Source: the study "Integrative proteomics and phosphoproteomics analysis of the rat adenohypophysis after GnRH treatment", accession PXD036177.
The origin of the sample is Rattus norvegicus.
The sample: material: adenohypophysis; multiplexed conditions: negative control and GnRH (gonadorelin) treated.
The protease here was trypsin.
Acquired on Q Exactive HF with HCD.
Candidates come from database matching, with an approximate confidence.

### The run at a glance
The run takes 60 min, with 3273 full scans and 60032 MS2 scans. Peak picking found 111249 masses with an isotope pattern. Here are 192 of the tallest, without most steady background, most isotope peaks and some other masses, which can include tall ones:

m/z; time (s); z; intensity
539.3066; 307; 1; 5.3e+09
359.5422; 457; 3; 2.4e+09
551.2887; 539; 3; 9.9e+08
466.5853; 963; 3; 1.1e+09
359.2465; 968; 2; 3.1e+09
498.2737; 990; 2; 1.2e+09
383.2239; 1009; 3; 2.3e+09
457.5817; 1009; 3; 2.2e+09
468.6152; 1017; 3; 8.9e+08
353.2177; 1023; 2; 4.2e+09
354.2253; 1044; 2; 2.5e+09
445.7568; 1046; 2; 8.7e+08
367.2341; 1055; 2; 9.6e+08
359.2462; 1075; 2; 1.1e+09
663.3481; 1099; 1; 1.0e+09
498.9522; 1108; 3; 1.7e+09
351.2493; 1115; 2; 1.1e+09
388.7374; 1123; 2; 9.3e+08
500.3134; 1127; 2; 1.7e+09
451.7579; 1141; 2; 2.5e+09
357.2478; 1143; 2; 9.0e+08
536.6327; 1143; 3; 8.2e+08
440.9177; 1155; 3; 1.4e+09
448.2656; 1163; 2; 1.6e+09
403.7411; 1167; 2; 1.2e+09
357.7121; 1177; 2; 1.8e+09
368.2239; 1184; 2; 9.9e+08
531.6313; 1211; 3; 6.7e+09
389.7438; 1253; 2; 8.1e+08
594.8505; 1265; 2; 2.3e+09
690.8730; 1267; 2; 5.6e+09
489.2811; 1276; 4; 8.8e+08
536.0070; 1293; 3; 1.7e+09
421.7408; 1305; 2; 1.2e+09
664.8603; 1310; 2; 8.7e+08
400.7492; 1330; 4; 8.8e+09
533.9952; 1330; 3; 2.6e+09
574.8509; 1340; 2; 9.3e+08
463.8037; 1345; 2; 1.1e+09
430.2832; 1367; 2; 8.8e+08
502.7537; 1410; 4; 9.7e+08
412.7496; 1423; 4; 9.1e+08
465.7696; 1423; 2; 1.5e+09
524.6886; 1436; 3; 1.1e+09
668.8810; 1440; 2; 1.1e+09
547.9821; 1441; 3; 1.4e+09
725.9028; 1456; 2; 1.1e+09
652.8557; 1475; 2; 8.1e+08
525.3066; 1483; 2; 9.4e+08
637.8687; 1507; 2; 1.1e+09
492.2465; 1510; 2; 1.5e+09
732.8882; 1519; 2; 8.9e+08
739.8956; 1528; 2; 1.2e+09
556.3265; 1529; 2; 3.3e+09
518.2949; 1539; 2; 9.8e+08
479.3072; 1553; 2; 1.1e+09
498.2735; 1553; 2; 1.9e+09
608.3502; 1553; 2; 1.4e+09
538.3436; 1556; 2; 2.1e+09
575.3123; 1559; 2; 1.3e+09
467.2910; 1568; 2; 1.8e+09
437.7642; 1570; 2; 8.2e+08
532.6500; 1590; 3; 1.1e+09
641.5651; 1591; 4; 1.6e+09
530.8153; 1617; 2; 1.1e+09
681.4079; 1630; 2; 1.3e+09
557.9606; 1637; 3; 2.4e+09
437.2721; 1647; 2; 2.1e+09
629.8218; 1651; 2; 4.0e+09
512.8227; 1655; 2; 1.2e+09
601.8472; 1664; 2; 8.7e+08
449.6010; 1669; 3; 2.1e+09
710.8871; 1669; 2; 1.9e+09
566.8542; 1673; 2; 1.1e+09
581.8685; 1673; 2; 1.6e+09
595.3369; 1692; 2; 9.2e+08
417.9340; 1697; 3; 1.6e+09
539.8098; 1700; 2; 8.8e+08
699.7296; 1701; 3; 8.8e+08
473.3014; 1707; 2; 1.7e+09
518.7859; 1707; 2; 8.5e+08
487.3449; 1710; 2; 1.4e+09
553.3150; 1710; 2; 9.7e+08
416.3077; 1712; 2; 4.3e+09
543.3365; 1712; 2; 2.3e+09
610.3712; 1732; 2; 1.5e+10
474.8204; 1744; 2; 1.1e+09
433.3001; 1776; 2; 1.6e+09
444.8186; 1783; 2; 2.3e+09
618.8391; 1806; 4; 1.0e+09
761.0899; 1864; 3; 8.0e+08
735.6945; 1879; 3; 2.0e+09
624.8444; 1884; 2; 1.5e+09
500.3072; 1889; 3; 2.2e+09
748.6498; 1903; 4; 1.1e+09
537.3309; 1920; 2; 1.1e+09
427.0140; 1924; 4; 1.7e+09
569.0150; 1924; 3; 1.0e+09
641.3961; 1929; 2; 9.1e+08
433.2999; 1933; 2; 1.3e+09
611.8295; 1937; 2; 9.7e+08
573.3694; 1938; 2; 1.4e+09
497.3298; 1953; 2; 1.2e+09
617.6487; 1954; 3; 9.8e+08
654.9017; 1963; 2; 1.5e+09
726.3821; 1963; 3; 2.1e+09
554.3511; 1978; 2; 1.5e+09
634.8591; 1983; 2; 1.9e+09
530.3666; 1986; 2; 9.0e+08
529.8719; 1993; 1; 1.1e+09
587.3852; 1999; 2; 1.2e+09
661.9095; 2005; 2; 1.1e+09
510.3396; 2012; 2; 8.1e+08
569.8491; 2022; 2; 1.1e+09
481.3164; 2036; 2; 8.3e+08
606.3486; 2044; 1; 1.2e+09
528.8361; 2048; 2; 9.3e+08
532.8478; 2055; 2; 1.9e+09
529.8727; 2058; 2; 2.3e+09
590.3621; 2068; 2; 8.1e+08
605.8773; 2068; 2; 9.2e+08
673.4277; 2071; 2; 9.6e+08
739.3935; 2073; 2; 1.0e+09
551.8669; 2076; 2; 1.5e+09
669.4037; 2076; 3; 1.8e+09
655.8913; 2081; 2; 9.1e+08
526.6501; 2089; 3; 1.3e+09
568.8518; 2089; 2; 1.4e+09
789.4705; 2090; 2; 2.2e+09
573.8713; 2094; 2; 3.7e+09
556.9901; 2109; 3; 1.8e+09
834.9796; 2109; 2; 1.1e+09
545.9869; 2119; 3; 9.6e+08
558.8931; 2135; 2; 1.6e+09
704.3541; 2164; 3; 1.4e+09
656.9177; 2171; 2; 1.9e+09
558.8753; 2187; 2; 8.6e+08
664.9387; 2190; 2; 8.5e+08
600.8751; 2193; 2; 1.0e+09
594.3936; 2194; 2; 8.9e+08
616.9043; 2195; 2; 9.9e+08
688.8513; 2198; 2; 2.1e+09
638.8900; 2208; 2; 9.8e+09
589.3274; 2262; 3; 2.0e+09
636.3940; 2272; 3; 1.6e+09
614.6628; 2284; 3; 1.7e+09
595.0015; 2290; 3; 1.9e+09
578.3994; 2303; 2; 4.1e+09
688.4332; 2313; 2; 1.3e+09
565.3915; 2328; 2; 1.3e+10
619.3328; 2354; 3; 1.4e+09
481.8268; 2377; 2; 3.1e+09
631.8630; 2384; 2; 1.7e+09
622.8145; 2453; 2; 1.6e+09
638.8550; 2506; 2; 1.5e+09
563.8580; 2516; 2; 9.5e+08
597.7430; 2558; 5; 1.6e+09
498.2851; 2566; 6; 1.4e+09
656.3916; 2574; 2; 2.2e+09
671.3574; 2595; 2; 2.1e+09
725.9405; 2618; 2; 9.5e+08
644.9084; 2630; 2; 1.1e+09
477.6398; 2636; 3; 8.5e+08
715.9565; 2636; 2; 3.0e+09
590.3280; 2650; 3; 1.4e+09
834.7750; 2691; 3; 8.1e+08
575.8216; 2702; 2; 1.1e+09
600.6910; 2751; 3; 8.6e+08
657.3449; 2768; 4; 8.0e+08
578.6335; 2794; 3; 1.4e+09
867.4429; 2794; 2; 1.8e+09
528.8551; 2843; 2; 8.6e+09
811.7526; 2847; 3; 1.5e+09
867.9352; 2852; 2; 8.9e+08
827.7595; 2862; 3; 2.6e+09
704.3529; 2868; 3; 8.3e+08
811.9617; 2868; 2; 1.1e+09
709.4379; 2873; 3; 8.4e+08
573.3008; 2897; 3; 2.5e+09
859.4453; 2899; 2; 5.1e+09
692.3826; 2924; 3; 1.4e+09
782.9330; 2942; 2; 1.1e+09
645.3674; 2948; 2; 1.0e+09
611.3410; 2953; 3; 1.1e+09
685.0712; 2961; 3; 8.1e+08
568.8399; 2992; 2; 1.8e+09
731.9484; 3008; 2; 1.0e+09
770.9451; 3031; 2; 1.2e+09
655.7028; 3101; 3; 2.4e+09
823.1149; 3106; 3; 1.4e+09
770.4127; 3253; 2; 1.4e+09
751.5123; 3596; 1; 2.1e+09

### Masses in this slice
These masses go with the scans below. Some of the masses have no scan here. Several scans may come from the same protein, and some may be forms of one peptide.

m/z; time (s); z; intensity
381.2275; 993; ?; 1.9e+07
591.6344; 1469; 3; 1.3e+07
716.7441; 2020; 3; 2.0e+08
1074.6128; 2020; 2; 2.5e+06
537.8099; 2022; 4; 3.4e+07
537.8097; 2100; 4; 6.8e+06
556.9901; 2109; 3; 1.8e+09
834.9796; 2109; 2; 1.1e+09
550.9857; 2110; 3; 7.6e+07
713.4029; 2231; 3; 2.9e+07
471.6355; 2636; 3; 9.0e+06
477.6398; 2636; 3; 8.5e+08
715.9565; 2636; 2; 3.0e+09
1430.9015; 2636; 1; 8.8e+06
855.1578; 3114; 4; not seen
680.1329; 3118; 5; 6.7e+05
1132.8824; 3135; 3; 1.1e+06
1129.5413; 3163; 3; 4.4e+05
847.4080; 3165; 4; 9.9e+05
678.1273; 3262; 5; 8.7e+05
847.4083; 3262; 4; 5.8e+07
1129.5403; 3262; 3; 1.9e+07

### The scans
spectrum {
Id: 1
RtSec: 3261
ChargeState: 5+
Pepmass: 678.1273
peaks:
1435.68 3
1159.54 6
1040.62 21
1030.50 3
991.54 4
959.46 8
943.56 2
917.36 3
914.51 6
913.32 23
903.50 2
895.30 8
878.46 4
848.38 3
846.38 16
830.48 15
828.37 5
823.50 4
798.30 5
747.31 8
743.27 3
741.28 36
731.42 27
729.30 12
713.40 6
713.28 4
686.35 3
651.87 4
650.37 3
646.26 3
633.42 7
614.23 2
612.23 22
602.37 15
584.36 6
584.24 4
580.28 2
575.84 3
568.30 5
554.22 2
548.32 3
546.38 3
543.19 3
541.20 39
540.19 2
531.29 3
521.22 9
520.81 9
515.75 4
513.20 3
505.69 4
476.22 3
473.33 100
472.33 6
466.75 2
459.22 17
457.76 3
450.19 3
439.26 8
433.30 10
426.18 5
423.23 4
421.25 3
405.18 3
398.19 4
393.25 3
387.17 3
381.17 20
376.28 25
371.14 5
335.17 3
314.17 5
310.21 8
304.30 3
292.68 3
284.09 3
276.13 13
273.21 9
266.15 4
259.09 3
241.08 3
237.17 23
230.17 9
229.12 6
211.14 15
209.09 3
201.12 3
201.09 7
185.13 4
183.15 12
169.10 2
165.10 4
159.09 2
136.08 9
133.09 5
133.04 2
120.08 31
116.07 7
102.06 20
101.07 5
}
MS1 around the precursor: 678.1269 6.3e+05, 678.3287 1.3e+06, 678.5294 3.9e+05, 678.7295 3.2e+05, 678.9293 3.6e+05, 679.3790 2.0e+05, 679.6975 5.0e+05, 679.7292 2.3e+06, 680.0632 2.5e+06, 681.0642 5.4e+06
Best hit: (tmt)-C(triox)C(cam)AEGDPPAC(cam)YGTVLAEFQPLVEEPK(tmt)
Match probability: 0.90
Ions assigned:
mz,ion
101.07,Imm-Q
102.06,Imm-E
120.08,Imm-F
133.04,Imm-C(cam)
136.08,Imm-Y
169.10,internal PA
183.15,internal PL-CO
185.13,internal LA
201.09,internal AE
201.12,internal TV
211.14,internal PL
229.12,internal VE
230.17,intact tag
237.17,y2++
266.15,internal PPA
276.13,internal FQ
292.68,y3-H2O++
310.21,internal PLV
314.17,internal LAE
376.28,y1
381.17,b1
387.17,internal EFQ-H2O
405.18,internal EFQ
426.18,internal PPAC(cam)
439.26,internal PLVE
473.33,y2
476.22,internal AEFQ
513.20,a2
520.81,y7++
541.20,b2
568.30,internal PLVEE
575.84,y8-H2O++
584.24,a3
584.36,y3-H2O
602.37,y3
612.23,b3
646.26,internal PPAC(cam)YG
713.28,a4
713.40,y4-H2O
731.42,y4
741.28,b4
798.30,b5
830.48,y5
913.32,b6
943.56,y6
1040.62,y7

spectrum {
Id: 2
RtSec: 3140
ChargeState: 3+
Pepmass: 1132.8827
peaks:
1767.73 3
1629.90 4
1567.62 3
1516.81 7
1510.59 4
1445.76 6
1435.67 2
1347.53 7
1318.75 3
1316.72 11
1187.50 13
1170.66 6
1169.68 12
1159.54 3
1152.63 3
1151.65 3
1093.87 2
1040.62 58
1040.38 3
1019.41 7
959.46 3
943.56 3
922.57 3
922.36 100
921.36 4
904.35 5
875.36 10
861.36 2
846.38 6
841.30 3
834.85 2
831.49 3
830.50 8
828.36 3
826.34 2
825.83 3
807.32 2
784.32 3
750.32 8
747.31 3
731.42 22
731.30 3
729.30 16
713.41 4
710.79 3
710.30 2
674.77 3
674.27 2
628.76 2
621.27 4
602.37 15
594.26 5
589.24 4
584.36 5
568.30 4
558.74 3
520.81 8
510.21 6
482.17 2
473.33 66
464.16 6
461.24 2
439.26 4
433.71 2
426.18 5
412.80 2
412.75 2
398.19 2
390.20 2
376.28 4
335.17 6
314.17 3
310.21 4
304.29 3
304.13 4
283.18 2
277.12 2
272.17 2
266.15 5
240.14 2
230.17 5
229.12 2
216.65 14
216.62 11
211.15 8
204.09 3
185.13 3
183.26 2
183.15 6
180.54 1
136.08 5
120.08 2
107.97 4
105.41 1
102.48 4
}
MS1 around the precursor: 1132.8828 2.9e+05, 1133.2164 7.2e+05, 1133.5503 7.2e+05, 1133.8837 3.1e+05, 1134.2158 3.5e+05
Relative to scan 1, the neutral mass is about 10.03 Da heavier. The peaks in common include that scan's y1, y2, y3, y4, y5, y6, y7 and y7++.
Best hit: (tmt)-C(cam)C(cam)AEGDPPAC(cam)YGTVLAEFQ(deam)PLVEEPK(tmt)
Match probability: 0.99
Ions assigned:
mz,ion
120.08,Imm-F
136.08,Imm-Y
183.15,internal PL-CO
185.13,internal LA
211.15,internal PL
229.12,internal VE
230.17,intact tag
266.15,internal PPA
277.12,internal EF
310.21,internal PLV
314.17,internal LAE
376.28,y1
390.20,b1
426.18,internal PPAC(cam)
439.26,internal Q(deam)PLV
461.24,internal LAEF
473.33,y2
482.17,internal C(cam)YGT
520.81,y7++
568.30,internal PLVEE
584.36,y3-H2O
589.24,internal PPAC(cam)Y
602.37,y3
621.27,b3
713.41,y4-H2O
731.42,y4
750.32,b4
807.32,b5
830.50,y5
904.35,b6-H2O
922.36,b6
943.56,y6
1019.41,b7
1040.62,y7
1151.65,y8-H2O
1152.63,y8-NH3
1169.68,y8
1187.50,b9
1316.72,y9
1347.53,b10
1445.76,y10
1510.59,b11
1516.81,y11
1567.62,b12
1629.90,y12
1767.73,b14

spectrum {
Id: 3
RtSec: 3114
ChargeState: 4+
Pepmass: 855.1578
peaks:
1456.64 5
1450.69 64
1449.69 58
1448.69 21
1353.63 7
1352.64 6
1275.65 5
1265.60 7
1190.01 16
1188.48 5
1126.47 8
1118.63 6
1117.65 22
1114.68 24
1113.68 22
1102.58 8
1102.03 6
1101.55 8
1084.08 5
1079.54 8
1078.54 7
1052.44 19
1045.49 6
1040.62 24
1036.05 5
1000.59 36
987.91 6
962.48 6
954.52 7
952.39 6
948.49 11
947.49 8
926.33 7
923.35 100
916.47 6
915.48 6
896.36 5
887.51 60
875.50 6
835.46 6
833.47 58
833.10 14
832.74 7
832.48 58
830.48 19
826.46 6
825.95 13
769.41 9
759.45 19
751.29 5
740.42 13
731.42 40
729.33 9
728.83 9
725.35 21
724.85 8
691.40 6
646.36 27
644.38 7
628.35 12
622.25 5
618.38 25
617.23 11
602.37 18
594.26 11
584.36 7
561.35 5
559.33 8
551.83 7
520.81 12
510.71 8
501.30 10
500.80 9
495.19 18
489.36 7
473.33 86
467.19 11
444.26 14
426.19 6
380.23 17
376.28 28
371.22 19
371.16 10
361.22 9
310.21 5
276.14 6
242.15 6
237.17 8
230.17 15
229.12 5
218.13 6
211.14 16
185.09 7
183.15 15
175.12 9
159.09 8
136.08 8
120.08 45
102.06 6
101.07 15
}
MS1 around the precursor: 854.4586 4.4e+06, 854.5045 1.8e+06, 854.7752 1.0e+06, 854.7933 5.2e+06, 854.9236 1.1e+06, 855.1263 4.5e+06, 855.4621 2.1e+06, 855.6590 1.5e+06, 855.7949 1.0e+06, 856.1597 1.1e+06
Best hit: (tmt)-C(cam)C(cam)AEGDPPAC(cam)YGTVLAEFQPLVEEPK(tmt) with a sodium ion in place of a proton (+21.982 Da) (unlocalised)
Match probability: 0.40
Ions assigned:
mz,ion
101.07,Imm-Q
102.06,Imm-E
120.08,Imm-F
136.08,Imm-Y
230.17,intact tag
237.17,y2++
310.21,internal PLV
376.28,y1
426.19,internal PPAC(cam)
473.33,y2
520.81,y7++
584.36,y3-H2O
602.37,y3
731.42,y4
769.41,y11++
825.95,y12++
830.48,y5
875.50,y13++
954.52,y15++
1036.05,y16++
1040.62,y7

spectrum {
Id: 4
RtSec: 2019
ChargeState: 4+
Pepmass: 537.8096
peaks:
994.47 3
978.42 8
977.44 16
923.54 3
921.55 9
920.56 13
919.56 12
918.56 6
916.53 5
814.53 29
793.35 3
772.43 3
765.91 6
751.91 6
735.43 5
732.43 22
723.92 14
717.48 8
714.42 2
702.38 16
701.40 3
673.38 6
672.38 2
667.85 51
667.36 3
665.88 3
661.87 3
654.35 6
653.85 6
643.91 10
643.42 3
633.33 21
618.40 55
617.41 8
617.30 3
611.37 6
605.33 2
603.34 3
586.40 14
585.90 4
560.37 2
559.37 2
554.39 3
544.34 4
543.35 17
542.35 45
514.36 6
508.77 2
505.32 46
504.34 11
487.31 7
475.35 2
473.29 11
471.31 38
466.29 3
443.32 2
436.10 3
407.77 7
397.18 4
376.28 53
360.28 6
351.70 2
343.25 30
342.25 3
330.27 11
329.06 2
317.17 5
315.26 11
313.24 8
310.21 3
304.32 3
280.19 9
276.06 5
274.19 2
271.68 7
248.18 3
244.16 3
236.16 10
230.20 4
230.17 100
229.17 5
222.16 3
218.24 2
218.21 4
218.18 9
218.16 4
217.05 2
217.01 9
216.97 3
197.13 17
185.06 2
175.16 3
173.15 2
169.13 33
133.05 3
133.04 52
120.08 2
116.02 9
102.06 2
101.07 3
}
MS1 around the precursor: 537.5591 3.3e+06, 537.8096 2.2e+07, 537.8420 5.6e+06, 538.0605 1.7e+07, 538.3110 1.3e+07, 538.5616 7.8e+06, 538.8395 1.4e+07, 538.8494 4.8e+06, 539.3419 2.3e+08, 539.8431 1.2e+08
Best hit: (tmt)-LQAC(cam)C(cam)DK(tmt)PVLQ(deam)K(tmt)
Match probability: 0.99
Ions assigned:
mz,ion
101.07,Imm-Q
133.04,Imm-C(cam)
169.13,internal PV-CO
197.13,internal PV
230.17,intact tag
276.06,internal C(cam)D
310.21,internal PVL
315.26,a1
343.25,b1
376.28,y1
407.77,y5++
436.10,internal C(cam)C(cam)D
443.32,a2
471.31,b2
473.29,internal DK(tmt)
487.31,y2-H2O
505.32,y2
514.36,a3
542.35,b3
554.39,internal K(tmt)PV
586.40,y6++
618.40,y3
633.33,internal C(cam)DK(tmt)
643.91,y7++
667.85,b7++
702.38,b4
717.48,y4
723.92,y8++
765.91,b9++
814.53,y5
977.44,b6

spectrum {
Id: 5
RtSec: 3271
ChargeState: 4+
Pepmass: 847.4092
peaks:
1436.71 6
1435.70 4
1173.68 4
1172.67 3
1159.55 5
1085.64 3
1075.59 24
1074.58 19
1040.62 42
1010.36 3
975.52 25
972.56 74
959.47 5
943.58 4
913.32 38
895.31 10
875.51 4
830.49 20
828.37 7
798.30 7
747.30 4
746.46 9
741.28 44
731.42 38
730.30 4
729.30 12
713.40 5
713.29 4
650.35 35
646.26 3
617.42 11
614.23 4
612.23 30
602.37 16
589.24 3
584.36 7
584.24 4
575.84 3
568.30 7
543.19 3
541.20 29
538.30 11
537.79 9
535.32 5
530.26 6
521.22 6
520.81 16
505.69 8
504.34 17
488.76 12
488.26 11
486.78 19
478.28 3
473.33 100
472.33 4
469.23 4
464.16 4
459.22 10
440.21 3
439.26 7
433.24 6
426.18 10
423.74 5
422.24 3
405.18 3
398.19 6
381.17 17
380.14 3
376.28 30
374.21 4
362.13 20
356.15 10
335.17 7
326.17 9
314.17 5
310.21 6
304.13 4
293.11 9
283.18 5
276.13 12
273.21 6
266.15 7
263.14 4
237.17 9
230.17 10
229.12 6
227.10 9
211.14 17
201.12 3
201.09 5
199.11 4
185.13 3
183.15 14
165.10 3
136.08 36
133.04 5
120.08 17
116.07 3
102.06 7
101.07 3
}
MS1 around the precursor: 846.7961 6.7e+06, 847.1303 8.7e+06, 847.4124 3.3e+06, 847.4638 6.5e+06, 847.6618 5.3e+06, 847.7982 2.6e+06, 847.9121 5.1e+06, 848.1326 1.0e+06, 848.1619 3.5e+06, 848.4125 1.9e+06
Same neutral mass as scan 1, in a different charge state and at about the same time. Recurring here: scan 1's y1, y2, y2++, y3, y4, y5, y7 and y7++.
Best hit: (tmt)-C(triox)C(cam)AEGDPPAC(cam)YGTVLAEFQPLVEEPK(tmt)
Match probability: 0.90
Ions assigned:
mz,ion
101.07,Imm-Q
102.06,Imm-E
120.08,Imm-F
133.04,Imm-C(cam)
136.08,Imm-Y
183.15,internal PL-CO
185.13,internal LA
199.11,internal EP-CO
201.09,internal AE
201.12,internal TV
211.14,internal PL
227.10,internal EP
229.12,internal VE
230.17,intact tag
237.17,y2++
266.15,internal PPA
276.13,internal FQ
310.21,internal PLV
314.17,internal LAE
356.15,internal EEP
376.28,y1
381.17,b1
405.18,internal EFQ
426.18,internal PPAC(cam)
439.26,internal PLVE
473.33,y2
520.81,y7++
541.20,b2
568.30,internal PLVEE
575.84,y8-H2O++
584.24,a3
584.36,y3-H2O
589.24,internal PPAC(cam)Y
602.37,y3
612.23,b3
646.26,internal PPAC(cam)YG
713.40,y4-H2O
731.42,y4
741.28,b4
798.30,b5
830.49,y5
895.31,b6-H2O
913.32,b6
1040.62,y7

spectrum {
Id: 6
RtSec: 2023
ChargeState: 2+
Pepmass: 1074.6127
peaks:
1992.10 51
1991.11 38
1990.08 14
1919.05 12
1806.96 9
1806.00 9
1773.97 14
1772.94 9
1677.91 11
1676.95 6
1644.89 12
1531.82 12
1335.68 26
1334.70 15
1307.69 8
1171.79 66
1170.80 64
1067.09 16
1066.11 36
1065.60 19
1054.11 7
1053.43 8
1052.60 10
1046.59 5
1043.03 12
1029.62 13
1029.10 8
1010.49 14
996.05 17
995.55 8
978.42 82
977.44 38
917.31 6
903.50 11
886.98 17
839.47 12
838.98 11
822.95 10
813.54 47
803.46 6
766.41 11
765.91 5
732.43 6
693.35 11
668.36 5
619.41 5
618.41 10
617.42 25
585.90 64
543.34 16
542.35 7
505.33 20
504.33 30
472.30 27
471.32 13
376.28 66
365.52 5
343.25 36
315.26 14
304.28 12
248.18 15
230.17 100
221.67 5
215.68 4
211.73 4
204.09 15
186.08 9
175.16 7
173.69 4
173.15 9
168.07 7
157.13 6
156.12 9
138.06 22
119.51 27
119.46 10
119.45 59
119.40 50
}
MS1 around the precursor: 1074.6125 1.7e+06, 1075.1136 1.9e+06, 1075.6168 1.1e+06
Best hit: (tmt)-LQ(deam)AC(cam)C(cam)DK(tmt)PVLQK(tmt)
Match probability: 0.90
Ions assigned:
mz,ion
230.17,intact tag
315.26,a1
343.25,b1
376.28,y1
472.30,b2
504.33,y2
543.34,b3
585.90,y6++
617.42,y3
668.36,b7++
766.41,b9++
803.46,y9++
813.54,y5
822.95,b10++
838.98,y10++
886.98,b11++
903.50,y11++
978.42,b6
1065.60,parent-H2O++
1066.11,parent-NH3++
1170.80,y6
1307.69,a7
1335.68,b7
1531.82,b9
1644.89,b10
1676.95,y10
1772.94,b11
1806.00,y11

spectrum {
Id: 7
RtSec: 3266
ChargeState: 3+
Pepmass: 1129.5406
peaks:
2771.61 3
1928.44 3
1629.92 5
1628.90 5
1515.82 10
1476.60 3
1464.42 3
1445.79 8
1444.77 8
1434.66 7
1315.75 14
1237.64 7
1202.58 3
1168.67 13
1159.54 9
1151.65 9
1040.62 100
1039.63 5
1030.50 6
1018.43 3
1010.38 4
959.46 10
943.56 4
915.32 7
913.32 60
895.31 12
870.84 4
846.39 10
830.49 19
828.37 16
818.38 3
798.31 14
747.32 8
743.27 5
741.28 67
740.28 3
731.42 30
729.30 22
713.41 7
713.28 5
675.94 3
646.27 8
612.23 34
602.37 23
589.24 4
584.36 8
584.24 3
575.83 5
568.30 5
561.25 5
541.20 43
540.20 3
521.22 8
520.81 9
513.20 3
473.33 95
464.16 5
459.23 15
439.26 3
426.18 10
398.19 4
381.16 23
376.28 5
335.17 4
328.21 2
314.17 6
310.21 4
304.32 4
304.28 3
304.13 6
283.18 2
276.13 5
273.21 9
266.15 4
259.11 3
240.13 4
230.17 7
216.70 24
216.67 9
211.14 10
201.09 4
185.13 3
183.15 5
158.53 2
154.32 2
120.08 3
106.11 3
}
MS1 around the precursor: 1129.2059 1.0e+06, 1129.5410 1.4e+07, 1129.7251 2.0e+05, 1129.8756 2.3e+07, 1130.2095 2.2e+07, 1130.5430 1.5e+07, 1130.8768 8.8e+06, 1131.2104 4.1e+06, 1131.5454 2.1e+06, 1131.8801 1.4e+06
Same neutral mass as scan 1, in a different charge state and at about the same time. Shared peaks include scan 1's y1, y2, y3, y4, y5, y6, y7 and y7++.
Best hit: (tmt)-C(triox)C(cam)AEGDPPAC(cam)YGTVLAEFQPLVEEPK(tmt)
Match probability: 0.90
Ions assigned:
mz,ion
120.08,Imm-F
183.15,internal PL-CO
185.13,internal LA
201.09,internal AE
211.14,internal PL
230.17,intact tag
266.15,internal PPA
276.13,internal FQ
310.21,internal PLV
314.17,internal LAE
376.28,y1
381.16,b1
426.18,internal PPAC(cam)
439.26,internal PLVE
473.33,y2
513.20,a2
520.81,y7++
541.20,b2
568.30,internal PLVEE
575.83,y8-H2O++
584.24,a3
584.36,y3-H2O
589.24,internal PPAC(cam)Y
602.37,y3
612.23,b3
646.27,internal PPAC(cam)YG
713.28,a4
713.41,y4-H2O
731.42,y4
741.28,b4
798.31,b5
830.49,y5
895.31,b6-H2O
913.32,b6
943.56,y6
1010.38,b7
1040.62,y7
1151.65,y8-NH3
1168.67,y8
1237.64,y20++
1315.75,y9
1444.77,y10
1515.82,y11
1628.90,y12

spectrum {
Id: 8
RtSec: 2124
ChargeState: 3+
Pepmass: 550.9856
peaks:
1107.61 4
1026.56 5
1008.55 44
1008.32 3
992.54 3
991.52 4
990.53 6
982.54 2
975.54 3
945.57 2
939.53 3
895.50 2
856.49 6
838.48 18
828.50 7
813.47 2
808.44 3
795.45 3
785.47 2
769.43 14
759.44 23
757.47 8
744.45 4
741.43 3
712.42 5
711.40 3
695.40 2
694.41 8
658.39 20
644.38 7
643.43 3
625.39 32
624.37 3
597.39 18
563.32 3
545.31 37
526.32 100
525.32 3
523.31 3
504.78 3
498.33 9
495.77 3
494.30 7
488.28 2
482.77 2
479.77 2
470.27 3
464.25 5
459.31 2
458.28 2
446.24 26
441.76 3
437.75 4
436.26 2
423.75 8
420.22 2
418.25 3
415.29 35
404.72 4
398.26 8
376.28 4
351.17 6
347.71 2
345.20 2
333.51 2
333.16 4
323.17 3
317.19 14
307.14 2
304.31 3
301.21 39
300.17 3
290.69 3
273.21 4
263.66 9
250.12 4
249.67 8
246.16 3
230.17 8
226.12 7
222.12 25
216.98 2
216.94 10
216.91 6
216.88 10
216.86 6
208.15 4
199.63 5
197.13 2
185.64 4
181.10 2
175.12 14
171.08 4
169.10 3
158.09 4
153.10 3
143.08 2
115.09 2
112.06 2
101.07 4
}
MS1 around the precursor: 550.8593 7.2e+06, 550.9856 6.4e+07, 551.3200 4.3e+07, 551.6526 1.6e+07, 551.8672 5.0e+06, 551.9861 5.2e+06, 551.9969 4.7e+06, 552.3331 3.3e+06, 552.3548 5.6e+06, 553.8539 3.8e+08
Best hit: (tmt)-APQVST(-h2o)PTLVEAAR
Match probability: 0.75
Other contenders: (tmt)-APQVSTPT(-h2o)LVEAAR, probability 0.10
Ions assigned for the first candidate:
mz,ion
101.07,Imm-Q
115.09,internal AA-CO
143.08,internal AA
153.10,internal T(-h2o)P-CO
158.09,y1-NH3
171.08,internal ST(-h2o)
175.12,y1
181.10,internal T(-h2o)P
226.12,internal PQ
230.17,intact tag
246.16,y2
273.21,a1
300.17,y3-NH3
301.21,b1
317.19,y3
398.26,b2
446.24,y4
470.27,y9++
498.33,a3
504.78,y10-H2O++
526.32,b3
545.31,y5
563.32,y11++
597.39,a4
625.39,b4
658.39,y6
694.41,b5-H2O
712.42,b5
741.43,y7-H2O
759.44,y7
795.45,b6
838.48,y8-H2O
856.49,y8
939.53,y9
975.54,b8-H2O
1008.55,y10-H2O
1026.56,y10
1107.61,y11-H2O

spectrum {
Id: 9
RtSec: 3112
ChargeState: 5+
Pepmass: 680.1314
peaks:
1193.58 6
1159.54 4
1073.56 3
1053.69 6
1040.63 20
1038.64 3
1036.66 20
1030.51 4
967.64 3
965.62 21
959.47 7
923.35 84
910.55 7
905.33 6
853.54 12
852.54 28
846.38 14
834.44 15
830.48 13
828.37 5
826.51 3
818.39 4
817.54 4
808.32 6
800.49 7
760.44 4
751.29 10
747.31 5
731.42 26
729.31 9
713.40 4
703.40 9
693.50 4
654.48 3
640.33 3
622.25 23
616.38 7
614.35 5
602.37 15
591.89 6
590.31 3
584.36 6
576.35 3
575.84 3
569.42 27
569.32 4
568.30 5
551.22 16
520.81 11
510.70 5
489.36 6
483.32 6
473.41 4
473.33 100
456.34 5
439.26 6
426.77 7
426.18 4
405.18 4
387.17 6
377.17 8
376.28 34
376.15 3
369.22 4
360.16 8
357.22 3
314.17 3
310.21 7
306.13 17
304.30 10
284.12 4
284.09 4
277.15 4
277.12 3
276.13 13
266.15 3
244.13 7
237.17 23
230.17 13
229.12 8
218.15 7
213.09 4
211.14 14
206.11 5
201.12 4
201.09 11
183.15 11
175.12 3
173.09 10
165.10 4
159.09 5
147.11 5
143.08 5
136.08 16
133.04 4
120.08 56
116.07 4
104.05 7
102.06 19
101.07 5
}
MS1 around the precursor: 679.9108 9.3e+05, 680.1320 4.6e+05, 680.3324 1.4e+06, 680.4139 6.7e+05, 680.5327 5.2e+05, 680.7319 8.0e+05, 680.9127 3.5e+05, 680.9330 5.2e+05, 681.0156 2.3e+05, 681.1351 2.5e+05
Best hit: (tmt)-C(cam)C(cam)AEGDPPAC(cam)YGTVLAEFQ(deam)PLVEEPK(tmt)
Match probability: 0.45
Other contenders: (tmt)-C(cam)C(cam)AEGDPPAC(cam)YGTVLAEFQPLVEEPK(tmt) as its M+1 isotope, probability 0.15
Ions assigned for the first candidate:
mz,ion
102.06,Imm-E
120.08,Imm-F
133.04,Imm-C(cam)
136.08,Imm-Y
230.17,intact tag
237.17,y2++
266.15,internal PPA
310.21,internal PLV
314.17,internal LAE
376.28,y1
426.18,internal PPAC(cam)
439.26,internal Q(deam)PLV
473.33,y2
520.81,y7++
568.30,internal PLVEE
584.36,y3-H2O
602.37,y3
713.40,y4-H2O
731.42,y4
830.48,y5
1040.63,y7

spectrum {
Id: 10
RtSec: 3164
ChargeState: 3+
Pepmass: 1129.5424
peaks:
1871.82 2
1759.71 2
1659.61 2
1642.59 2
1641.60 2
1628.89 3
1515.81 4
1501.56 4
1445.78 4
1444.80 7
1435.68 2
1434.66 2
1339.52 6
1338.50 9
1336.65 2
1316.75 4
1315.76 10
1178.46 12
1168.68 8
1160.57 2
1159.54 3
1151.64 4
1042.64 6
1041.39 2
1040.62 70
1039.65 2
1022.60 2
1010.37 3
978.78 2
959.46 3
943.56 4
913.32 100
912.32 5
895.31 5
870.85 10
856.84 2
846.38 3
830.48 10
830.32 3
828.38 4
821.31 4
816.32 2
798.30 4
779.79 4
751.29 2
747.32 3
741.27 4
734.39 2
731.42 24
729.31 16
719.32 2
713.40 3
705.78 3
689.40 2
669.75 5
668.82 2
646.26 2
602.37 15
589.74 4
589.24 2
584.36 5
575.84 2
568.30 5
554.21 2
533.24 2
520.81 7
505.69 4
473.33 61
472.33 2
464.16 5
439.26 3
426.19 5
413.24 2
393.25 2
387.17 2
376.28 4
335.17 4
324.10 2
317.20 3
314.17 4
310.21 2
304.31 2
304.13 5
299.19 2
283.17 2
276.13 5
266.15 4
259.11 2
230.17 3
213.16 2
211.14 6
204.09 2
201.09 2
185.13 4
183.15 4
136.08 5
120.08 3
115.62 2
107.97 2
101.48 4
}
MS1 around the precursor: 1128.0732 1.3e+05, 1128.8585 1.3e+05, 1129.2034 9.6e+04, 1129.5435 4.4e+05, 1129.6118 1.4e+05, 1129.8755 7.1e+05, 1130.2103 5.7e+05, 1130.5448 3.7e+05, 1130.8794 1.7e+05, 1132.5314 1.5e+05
Same neutral mass as scan 5, in a different charge state, but 2 min earlier. Recurring here: that scan's b6, y1, y2, y3, y4, y5, y7 and y7++.
Best hit: (tmt)-C(triox)C(cam)AEGDPPAC(cam)YGTVLAEFQPLVEEPK(tmt)
Match probability: 0.85
Ions assigned:
mz,ion
120.08,Imm-F
136.08,Imm-Y
183.15,internal PL-CO
185.13,internal LA
201.09,internal AE
211.14,internal PL
213.16,internal VL
230.17,intact tag
266.15,internal PPA
276.13,internal FQ
310.21,internal PLV
314.17,internal LAE
324.10,internal C(cam)Y
376.28,y1
413.24,internal VLAE
439.26,internal PLVE
473.33,y2
520.81,y7++
568.30,internal PLVEE
575.84,y8-H2O++
584.36,y3-H2O
589.24,internal PPAC(cam)Y
602.37,y3
646.26,internal PPAC(cam)YG
713.40,y4-H2O
731.42,y4
741.27,b4
798.30,b5
830.48,y5
895.31,b6-H2O
913.32,b6
943.56,y6
1010.37,b7
1022.60,y7-H2O
1040.62,y7
1151.64,y8-NH3
1168.68,y8
1178.46,b9
1315.76,y9
1338.50,b10
1444.80,y10
1501.56,b11
1515.81,y11
1628.89,y12
1641.60,b13-H2O
1642.59,b13-H2O 13C
1659.61,b13

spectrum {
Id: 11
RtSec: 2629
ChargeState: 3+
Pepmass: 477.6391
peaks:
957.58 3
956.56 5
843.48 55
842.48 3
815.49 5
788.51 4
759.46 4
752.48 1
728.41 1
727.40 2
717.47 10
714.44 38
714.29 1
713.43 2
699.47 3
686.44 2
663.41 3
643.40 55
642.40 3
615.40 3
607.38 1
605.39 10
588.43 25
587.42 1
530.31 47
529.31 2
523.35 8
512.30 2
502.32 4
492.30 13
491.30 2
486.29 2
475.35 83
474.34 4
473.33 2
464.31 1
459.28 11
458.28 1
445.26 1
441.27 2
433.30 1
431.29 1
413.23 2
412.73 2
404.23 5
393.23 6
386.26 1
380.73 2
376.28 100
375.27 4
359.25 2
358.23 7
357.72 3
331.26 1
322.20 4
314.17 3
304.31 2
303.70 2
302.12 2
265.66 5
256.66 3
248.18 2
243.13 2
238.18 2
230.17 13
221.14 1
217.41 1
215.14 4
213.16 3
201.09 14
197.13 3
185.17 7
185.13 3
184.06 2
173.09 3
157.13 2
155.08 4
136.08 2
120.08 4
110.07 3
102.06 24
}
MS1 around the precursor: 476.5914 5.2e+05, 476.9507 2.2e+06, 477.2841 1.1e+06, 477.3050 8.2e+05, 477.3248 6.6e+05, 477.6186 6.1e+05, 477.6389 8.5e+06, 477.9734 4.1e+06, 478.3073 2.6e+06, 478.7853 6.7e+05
Best hit: (tmt)-QTALAELVK(tmt)
Match probability: 0.99
Ions assigned:
mz,ion
102.06,Imm-E
155.08,internal TA-H2O
157.13,internal AL-CO
173.09,internal TA
185.13,internal AL
185.17,internal LV-CO
201.09,internal AE
213.16,internal LV
215.14,internal EL-CO
230.17,intact tag
238.18,y2++
243.13,internal EL
314.17,internal LAE
358.23,b1
359.25,y1-NH3
376.28,y1
431.29,a2
441.27,b2-H2O
459.28,b2
475.35,y2
502.32,a3
512.30,b3-H2O
530.31,b3
588.43,y3
615.40,a4
643.40,b4
686.44,a5
699.47,y4-H2O
714.44,b5
717.47,y4
788.51,y5
815.49,a6
843.48,b6
956.56,b7

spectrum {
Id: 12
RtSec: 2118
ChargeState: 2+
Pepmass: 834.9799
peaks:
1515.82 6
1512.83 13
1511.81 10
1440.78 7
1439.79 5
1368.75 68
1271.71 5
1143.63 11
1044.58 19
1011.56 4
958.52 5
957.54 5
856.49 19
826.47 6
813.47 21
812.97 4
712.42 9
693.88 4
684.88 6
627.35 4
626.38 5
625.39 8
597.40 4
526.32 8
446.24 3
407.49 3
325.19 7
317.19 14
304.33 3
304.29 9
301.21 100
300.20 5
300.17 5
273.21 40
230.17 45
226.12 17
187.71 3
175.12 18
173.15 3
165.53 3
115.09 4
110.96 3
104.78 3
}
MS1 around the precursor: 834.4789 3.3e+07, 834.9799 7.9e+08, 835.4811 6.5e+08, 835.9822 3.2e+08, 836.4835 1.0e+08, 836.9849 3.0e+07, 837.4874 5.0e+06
Best hit: (tmt)-APQVSTPTLVEAAR
Match probability: 0.99
Ions assigned:
mz,ion
175.12,y1
226.12,internal PQ
230.17,intact tag
273.21,a1
300.17,y3-NH3
301.21,b1
317.19,y3
325.19,internal PQV
446.24,y4
526.32,b3
625.39,b4
627.35,y12-H2O++
684.88,y13++
712.42,b5
813.47,b6
826.47,parent-NH3++
856.49,y8
957.54,y9
1044.58,y10
1143.63,y11
1271.71,y12
1368.75,y13

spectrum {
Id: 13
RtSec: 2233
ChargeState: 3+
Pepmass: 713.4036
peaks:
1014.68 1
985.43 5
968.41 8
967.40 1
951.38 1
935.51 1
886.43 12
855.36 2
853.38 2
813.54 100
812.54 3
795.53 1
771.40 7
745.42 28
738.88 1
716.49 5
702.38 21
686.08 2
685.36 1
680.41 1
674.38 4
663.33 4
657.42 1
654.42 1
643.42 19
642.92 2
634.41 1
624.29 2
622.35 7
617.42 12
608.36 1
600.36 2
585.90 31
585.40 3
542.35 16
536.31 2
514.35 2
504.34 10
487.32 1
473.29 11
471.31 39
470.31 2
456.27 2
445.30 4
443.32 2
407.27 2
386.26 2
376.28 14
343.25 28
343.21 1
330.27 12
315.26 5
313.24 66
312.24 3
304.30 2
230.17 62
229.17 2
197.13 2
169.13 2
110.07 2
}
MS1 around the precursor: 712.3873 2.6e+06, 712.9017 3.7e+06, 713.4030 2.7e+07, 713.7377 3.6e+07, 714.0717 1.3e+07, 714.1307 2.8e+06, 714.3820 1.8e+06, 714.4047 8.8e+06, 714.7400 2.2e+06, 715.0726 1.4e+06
Against scan 4, the neutral mass is about 10.02 Da lighter. Recurring here: scan 4's b1, b2, b3, b4 and y1.
Best hit: (tmt)-LQAC(cam)C(triox)DK(tmt)PVLQK(tmt)
Match probability: 0.90
Ions assigned:
mz,ion
169.13,internal PV-CO
197.13,internal PV
230.17,intact tag
315.26,a1
343.25,b1
376.28,y1
407.27,y5++
443.32,a2
445.30,internal DK(tmt)-CO
471.31,b2
473.29,internal DK(tmt)
504.34,y2
514.35,a3
542.35,b3
585.90,y6++
617.42,y3
624.29,internal C(triox)DK(tmt)
634.41,y7-H2O++
643.42,y7++
663.33,b7++
674.38,a4
685.36,b4-NH3
702.38,b4
716.49,y4
813.54,y5
853.38,b5
951.38,b6-NH3
968.41,b6

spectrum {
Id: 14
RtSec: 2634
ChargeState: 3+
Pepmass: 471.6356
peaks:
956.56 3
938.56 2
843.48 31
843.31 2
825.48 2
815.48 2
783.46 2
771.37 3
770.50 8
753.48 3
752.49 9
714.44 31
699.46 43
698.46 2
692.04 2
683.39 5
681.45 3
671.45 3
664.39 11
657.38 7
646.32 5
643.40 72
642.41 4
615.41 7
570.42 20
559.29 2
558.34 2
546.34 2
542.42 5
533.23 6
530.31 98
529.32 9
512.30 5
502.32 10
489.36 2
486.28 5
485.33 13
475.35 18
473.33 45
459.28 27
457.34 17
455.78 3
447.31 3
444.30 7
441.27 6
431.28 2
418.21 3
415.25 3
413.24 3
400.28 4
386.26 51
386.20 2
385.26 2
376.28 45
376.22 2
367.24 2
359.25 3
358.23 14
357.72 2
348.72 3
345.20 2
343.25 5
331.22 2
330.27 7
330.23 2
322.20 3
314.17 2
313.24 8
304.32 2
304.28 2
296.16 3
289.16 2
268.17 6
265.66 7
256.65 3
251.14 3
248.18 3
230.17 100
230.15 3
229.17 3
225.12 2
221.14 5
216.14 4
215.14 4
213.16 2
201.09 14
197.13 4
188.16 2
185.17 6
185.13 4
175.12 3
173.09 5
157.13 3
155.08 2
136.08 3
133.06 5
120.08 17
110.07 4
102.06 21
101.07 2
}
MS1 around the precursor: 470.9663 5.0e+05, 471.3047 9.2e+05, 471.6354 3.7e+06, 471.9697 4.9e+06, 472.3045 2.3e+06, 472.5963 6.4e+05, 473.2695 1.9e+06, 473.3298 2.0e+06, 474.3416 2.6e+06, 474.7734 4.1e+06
Best hit: unidentified

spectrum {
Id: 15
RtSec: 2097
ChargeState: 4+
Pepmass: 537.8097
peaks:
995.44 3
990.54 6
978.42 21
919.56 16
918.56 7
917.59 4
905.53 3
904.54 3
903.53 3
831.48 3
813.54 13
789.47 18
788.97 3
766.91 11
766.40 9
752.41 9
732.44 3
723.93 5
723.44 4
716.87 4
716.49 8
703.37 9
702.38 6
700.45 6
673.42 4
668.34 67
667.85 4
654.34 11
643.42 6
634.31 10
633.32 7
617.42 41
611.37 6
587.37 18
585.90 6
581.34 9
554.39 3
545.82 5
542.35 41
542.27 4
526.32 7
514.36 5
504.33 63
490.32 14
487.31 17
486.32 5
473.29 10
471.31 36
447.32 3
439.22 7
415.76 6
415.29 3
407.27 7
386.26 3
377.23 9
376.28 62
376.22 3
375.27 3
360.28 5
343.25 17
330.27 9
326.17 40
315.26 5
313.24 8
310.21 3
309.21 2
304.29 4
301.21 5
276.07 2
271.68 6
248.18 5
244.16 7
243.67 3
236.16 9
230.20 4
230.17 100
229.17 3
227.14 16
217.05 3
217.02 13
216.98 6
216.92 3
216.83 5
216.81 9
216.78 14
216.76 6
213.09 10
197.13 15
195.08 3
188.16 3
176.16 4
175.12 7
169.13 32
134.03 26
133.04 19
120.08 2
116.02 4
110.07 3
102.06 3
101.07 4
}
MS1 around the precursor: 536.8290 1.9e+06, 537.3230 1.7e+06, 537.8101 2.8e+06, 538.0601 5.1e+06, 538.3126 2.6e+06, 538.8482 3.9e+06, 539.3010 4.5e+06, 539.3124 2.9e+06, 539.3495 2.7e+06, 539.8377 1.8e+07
Best hit: no reliable match

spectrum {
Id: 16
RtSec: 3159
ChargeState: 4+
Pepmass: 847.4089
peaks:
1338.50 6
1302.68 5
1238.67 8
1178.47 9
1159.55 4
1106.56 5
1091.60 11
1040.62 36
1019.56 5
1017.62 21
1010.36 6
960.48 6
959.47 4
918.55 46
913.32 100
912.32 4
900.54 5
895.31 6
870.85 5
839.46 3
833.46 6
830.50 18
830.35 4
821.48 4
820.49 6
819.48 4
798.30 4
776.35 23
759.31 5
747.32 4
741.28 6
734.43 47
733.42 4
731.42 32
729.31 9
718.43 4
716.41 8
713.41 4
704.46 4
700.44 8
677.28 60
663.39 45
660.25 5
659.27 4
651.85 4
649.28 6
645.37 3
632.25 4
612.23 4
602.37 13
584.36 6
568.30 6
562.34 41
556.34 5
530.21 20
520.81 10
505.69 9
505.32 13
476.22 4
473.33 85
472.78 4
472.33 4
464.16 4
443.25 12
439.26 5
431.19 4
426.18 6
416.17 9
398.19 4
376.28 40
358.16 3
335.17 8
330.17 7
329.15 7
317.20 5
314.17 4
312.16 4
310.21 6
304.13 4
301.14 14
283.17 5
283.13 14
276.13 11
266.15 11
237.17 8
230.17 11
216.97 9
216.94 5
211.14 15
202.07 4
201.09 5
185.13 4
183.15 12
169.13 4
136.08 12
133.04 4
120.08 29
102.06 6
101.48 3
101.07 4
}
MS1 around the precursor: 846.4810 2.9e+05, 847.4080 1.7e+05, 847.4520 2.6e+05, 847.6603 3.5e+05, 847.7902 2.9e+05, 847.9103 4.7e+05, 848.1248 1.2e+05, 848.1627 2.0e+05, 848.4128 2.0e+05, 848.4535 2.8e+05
Best hit: (tmt)-C(triox)C(cam)AEGDPPAC(cam)YGTVLAEFQPLVEEPK(tmt)
Match probability: 0.40
Ions assigned:
mz,ion
101.07,Imm-Q
102.06,Imm-E
120.08,Imm-F
133.04,Imm-C(cam)
136.08,Imm-Y
230.17,intact tag
237.17,y2++
266.15,internal PPA
310.21,internal PLV
314.17,internal LAE
358.16,internal VEE
376.28,y1
426.18,internal PPAC(cam)
439.26,internal PLVE
473.33,y2
476.22,internal AEFQ
520.81,y7++
568.30,internal PLVEE
584.36,y3-H2O
602.37,y3
612.23,b3
713.41,y4-H2O
731.42,y4
741.28,b4
798.30,b5
895.31,b6-H2O
913.32,b6
1040.62,y7
1178.47,b9
1338.50,b10

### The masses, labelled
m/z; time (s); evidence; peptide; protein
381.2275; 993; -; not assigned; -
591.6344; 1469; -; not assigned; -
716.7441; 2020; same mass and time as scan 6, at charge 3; (tmt)-LQ(deam)AC(cam)C(cam)DK(tmt)PVLQK(tmt); Alb
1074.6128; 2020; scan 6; (tmt)-LQ(deam)AC(cam)C(cam)DK(tmt)PVLQK(tmt); Alb
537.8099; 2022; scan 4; (tmt)-LQAC(cam)C(cam)DK(tmt)PVLQ(deam)K(tmt); Alb
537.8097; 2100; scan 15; not assigned; -
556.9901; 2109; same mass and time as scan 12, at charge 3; (tmt)-APQVSTPTLVEAAR; Alb
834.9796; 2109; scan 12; (tmt)-APQVSTPTLVEAAR; Alb
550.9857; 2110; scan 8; (tmt)-APQVST(-h2o)PTLVEAAR (site uncertain); Alb
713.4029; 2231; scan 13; (tmt)-LQAC(cam)C(triox)DK(tmt)PVLQK(tmt); Alb
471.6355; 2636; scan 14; not assigned; -
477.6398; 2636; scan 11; (tmt)-QTALAELVK(tmt); Alb
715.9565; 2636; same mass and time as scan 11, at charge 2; (tmt)-QTALAELVK(tmt); Alb
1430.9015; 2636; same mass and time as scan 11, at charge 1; (tmt)-QTALAELVK(tmt); Alb
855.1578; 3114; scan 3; (tmt)-C(cam)C(cam)AEGDPPAC(cam)YGTVLAEFQPLVEEPK(tmt) with a sodium ion in place of a proton (+21.982 Da) (unlocalised) (only a guess); Alb, if the peptide is right
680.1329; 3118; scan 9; (tmt)-C(cam)C(cam)AEGDPPAC(cam)YGTVLAEFQ(deam)PLVEEPK(tmt) (only a guess); Alb, if the peptide is right
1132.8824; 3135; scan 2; (tmt)-C(cam)C(cam)AEGDPPAC(cam)YGTVLAEFQ(deam)PLVEEPK(tmt); Alb
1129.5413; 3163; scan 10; (tmt)-C(triox)C(cam)AEGDPPAC(cam)YGTVLAEFQPLVEEPK(tmt); Alb
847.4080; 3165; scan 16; (tmt)-C(triox)C(cam)AEGDPPAC(cam)YGTVLAEFQPLVEEPK(tmt) (only a guess); Alb, if the peptide is right
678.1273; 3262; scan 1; (tmt)-C(triox)C(cam)AEGDPPAC(cam)YGTVLAEFQPLVEEPK(tmt); Alb
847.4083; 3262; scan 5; (tmt)-C(triox)C(cam)AEGDPPAC(cam)YGTVLAEFQPLVEEPK(tmt); Alb
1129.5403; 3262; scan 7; (tmt)-C(triox)C(cam)AEGDPPAC(cam)YGTVLAEFQPLVEEPK(tmt); Alb

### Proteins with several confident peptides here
- Scans 1, 2, 4, 5, 6, 7, 8, 10, 11, 12 and 13: 4 peptides of Albumin (Alb, P02770). These scans cover residues 299-310, 384-409, 439-452 and 550-558 of its 608 residues. Scans 3, 9 and 16 may belong here too.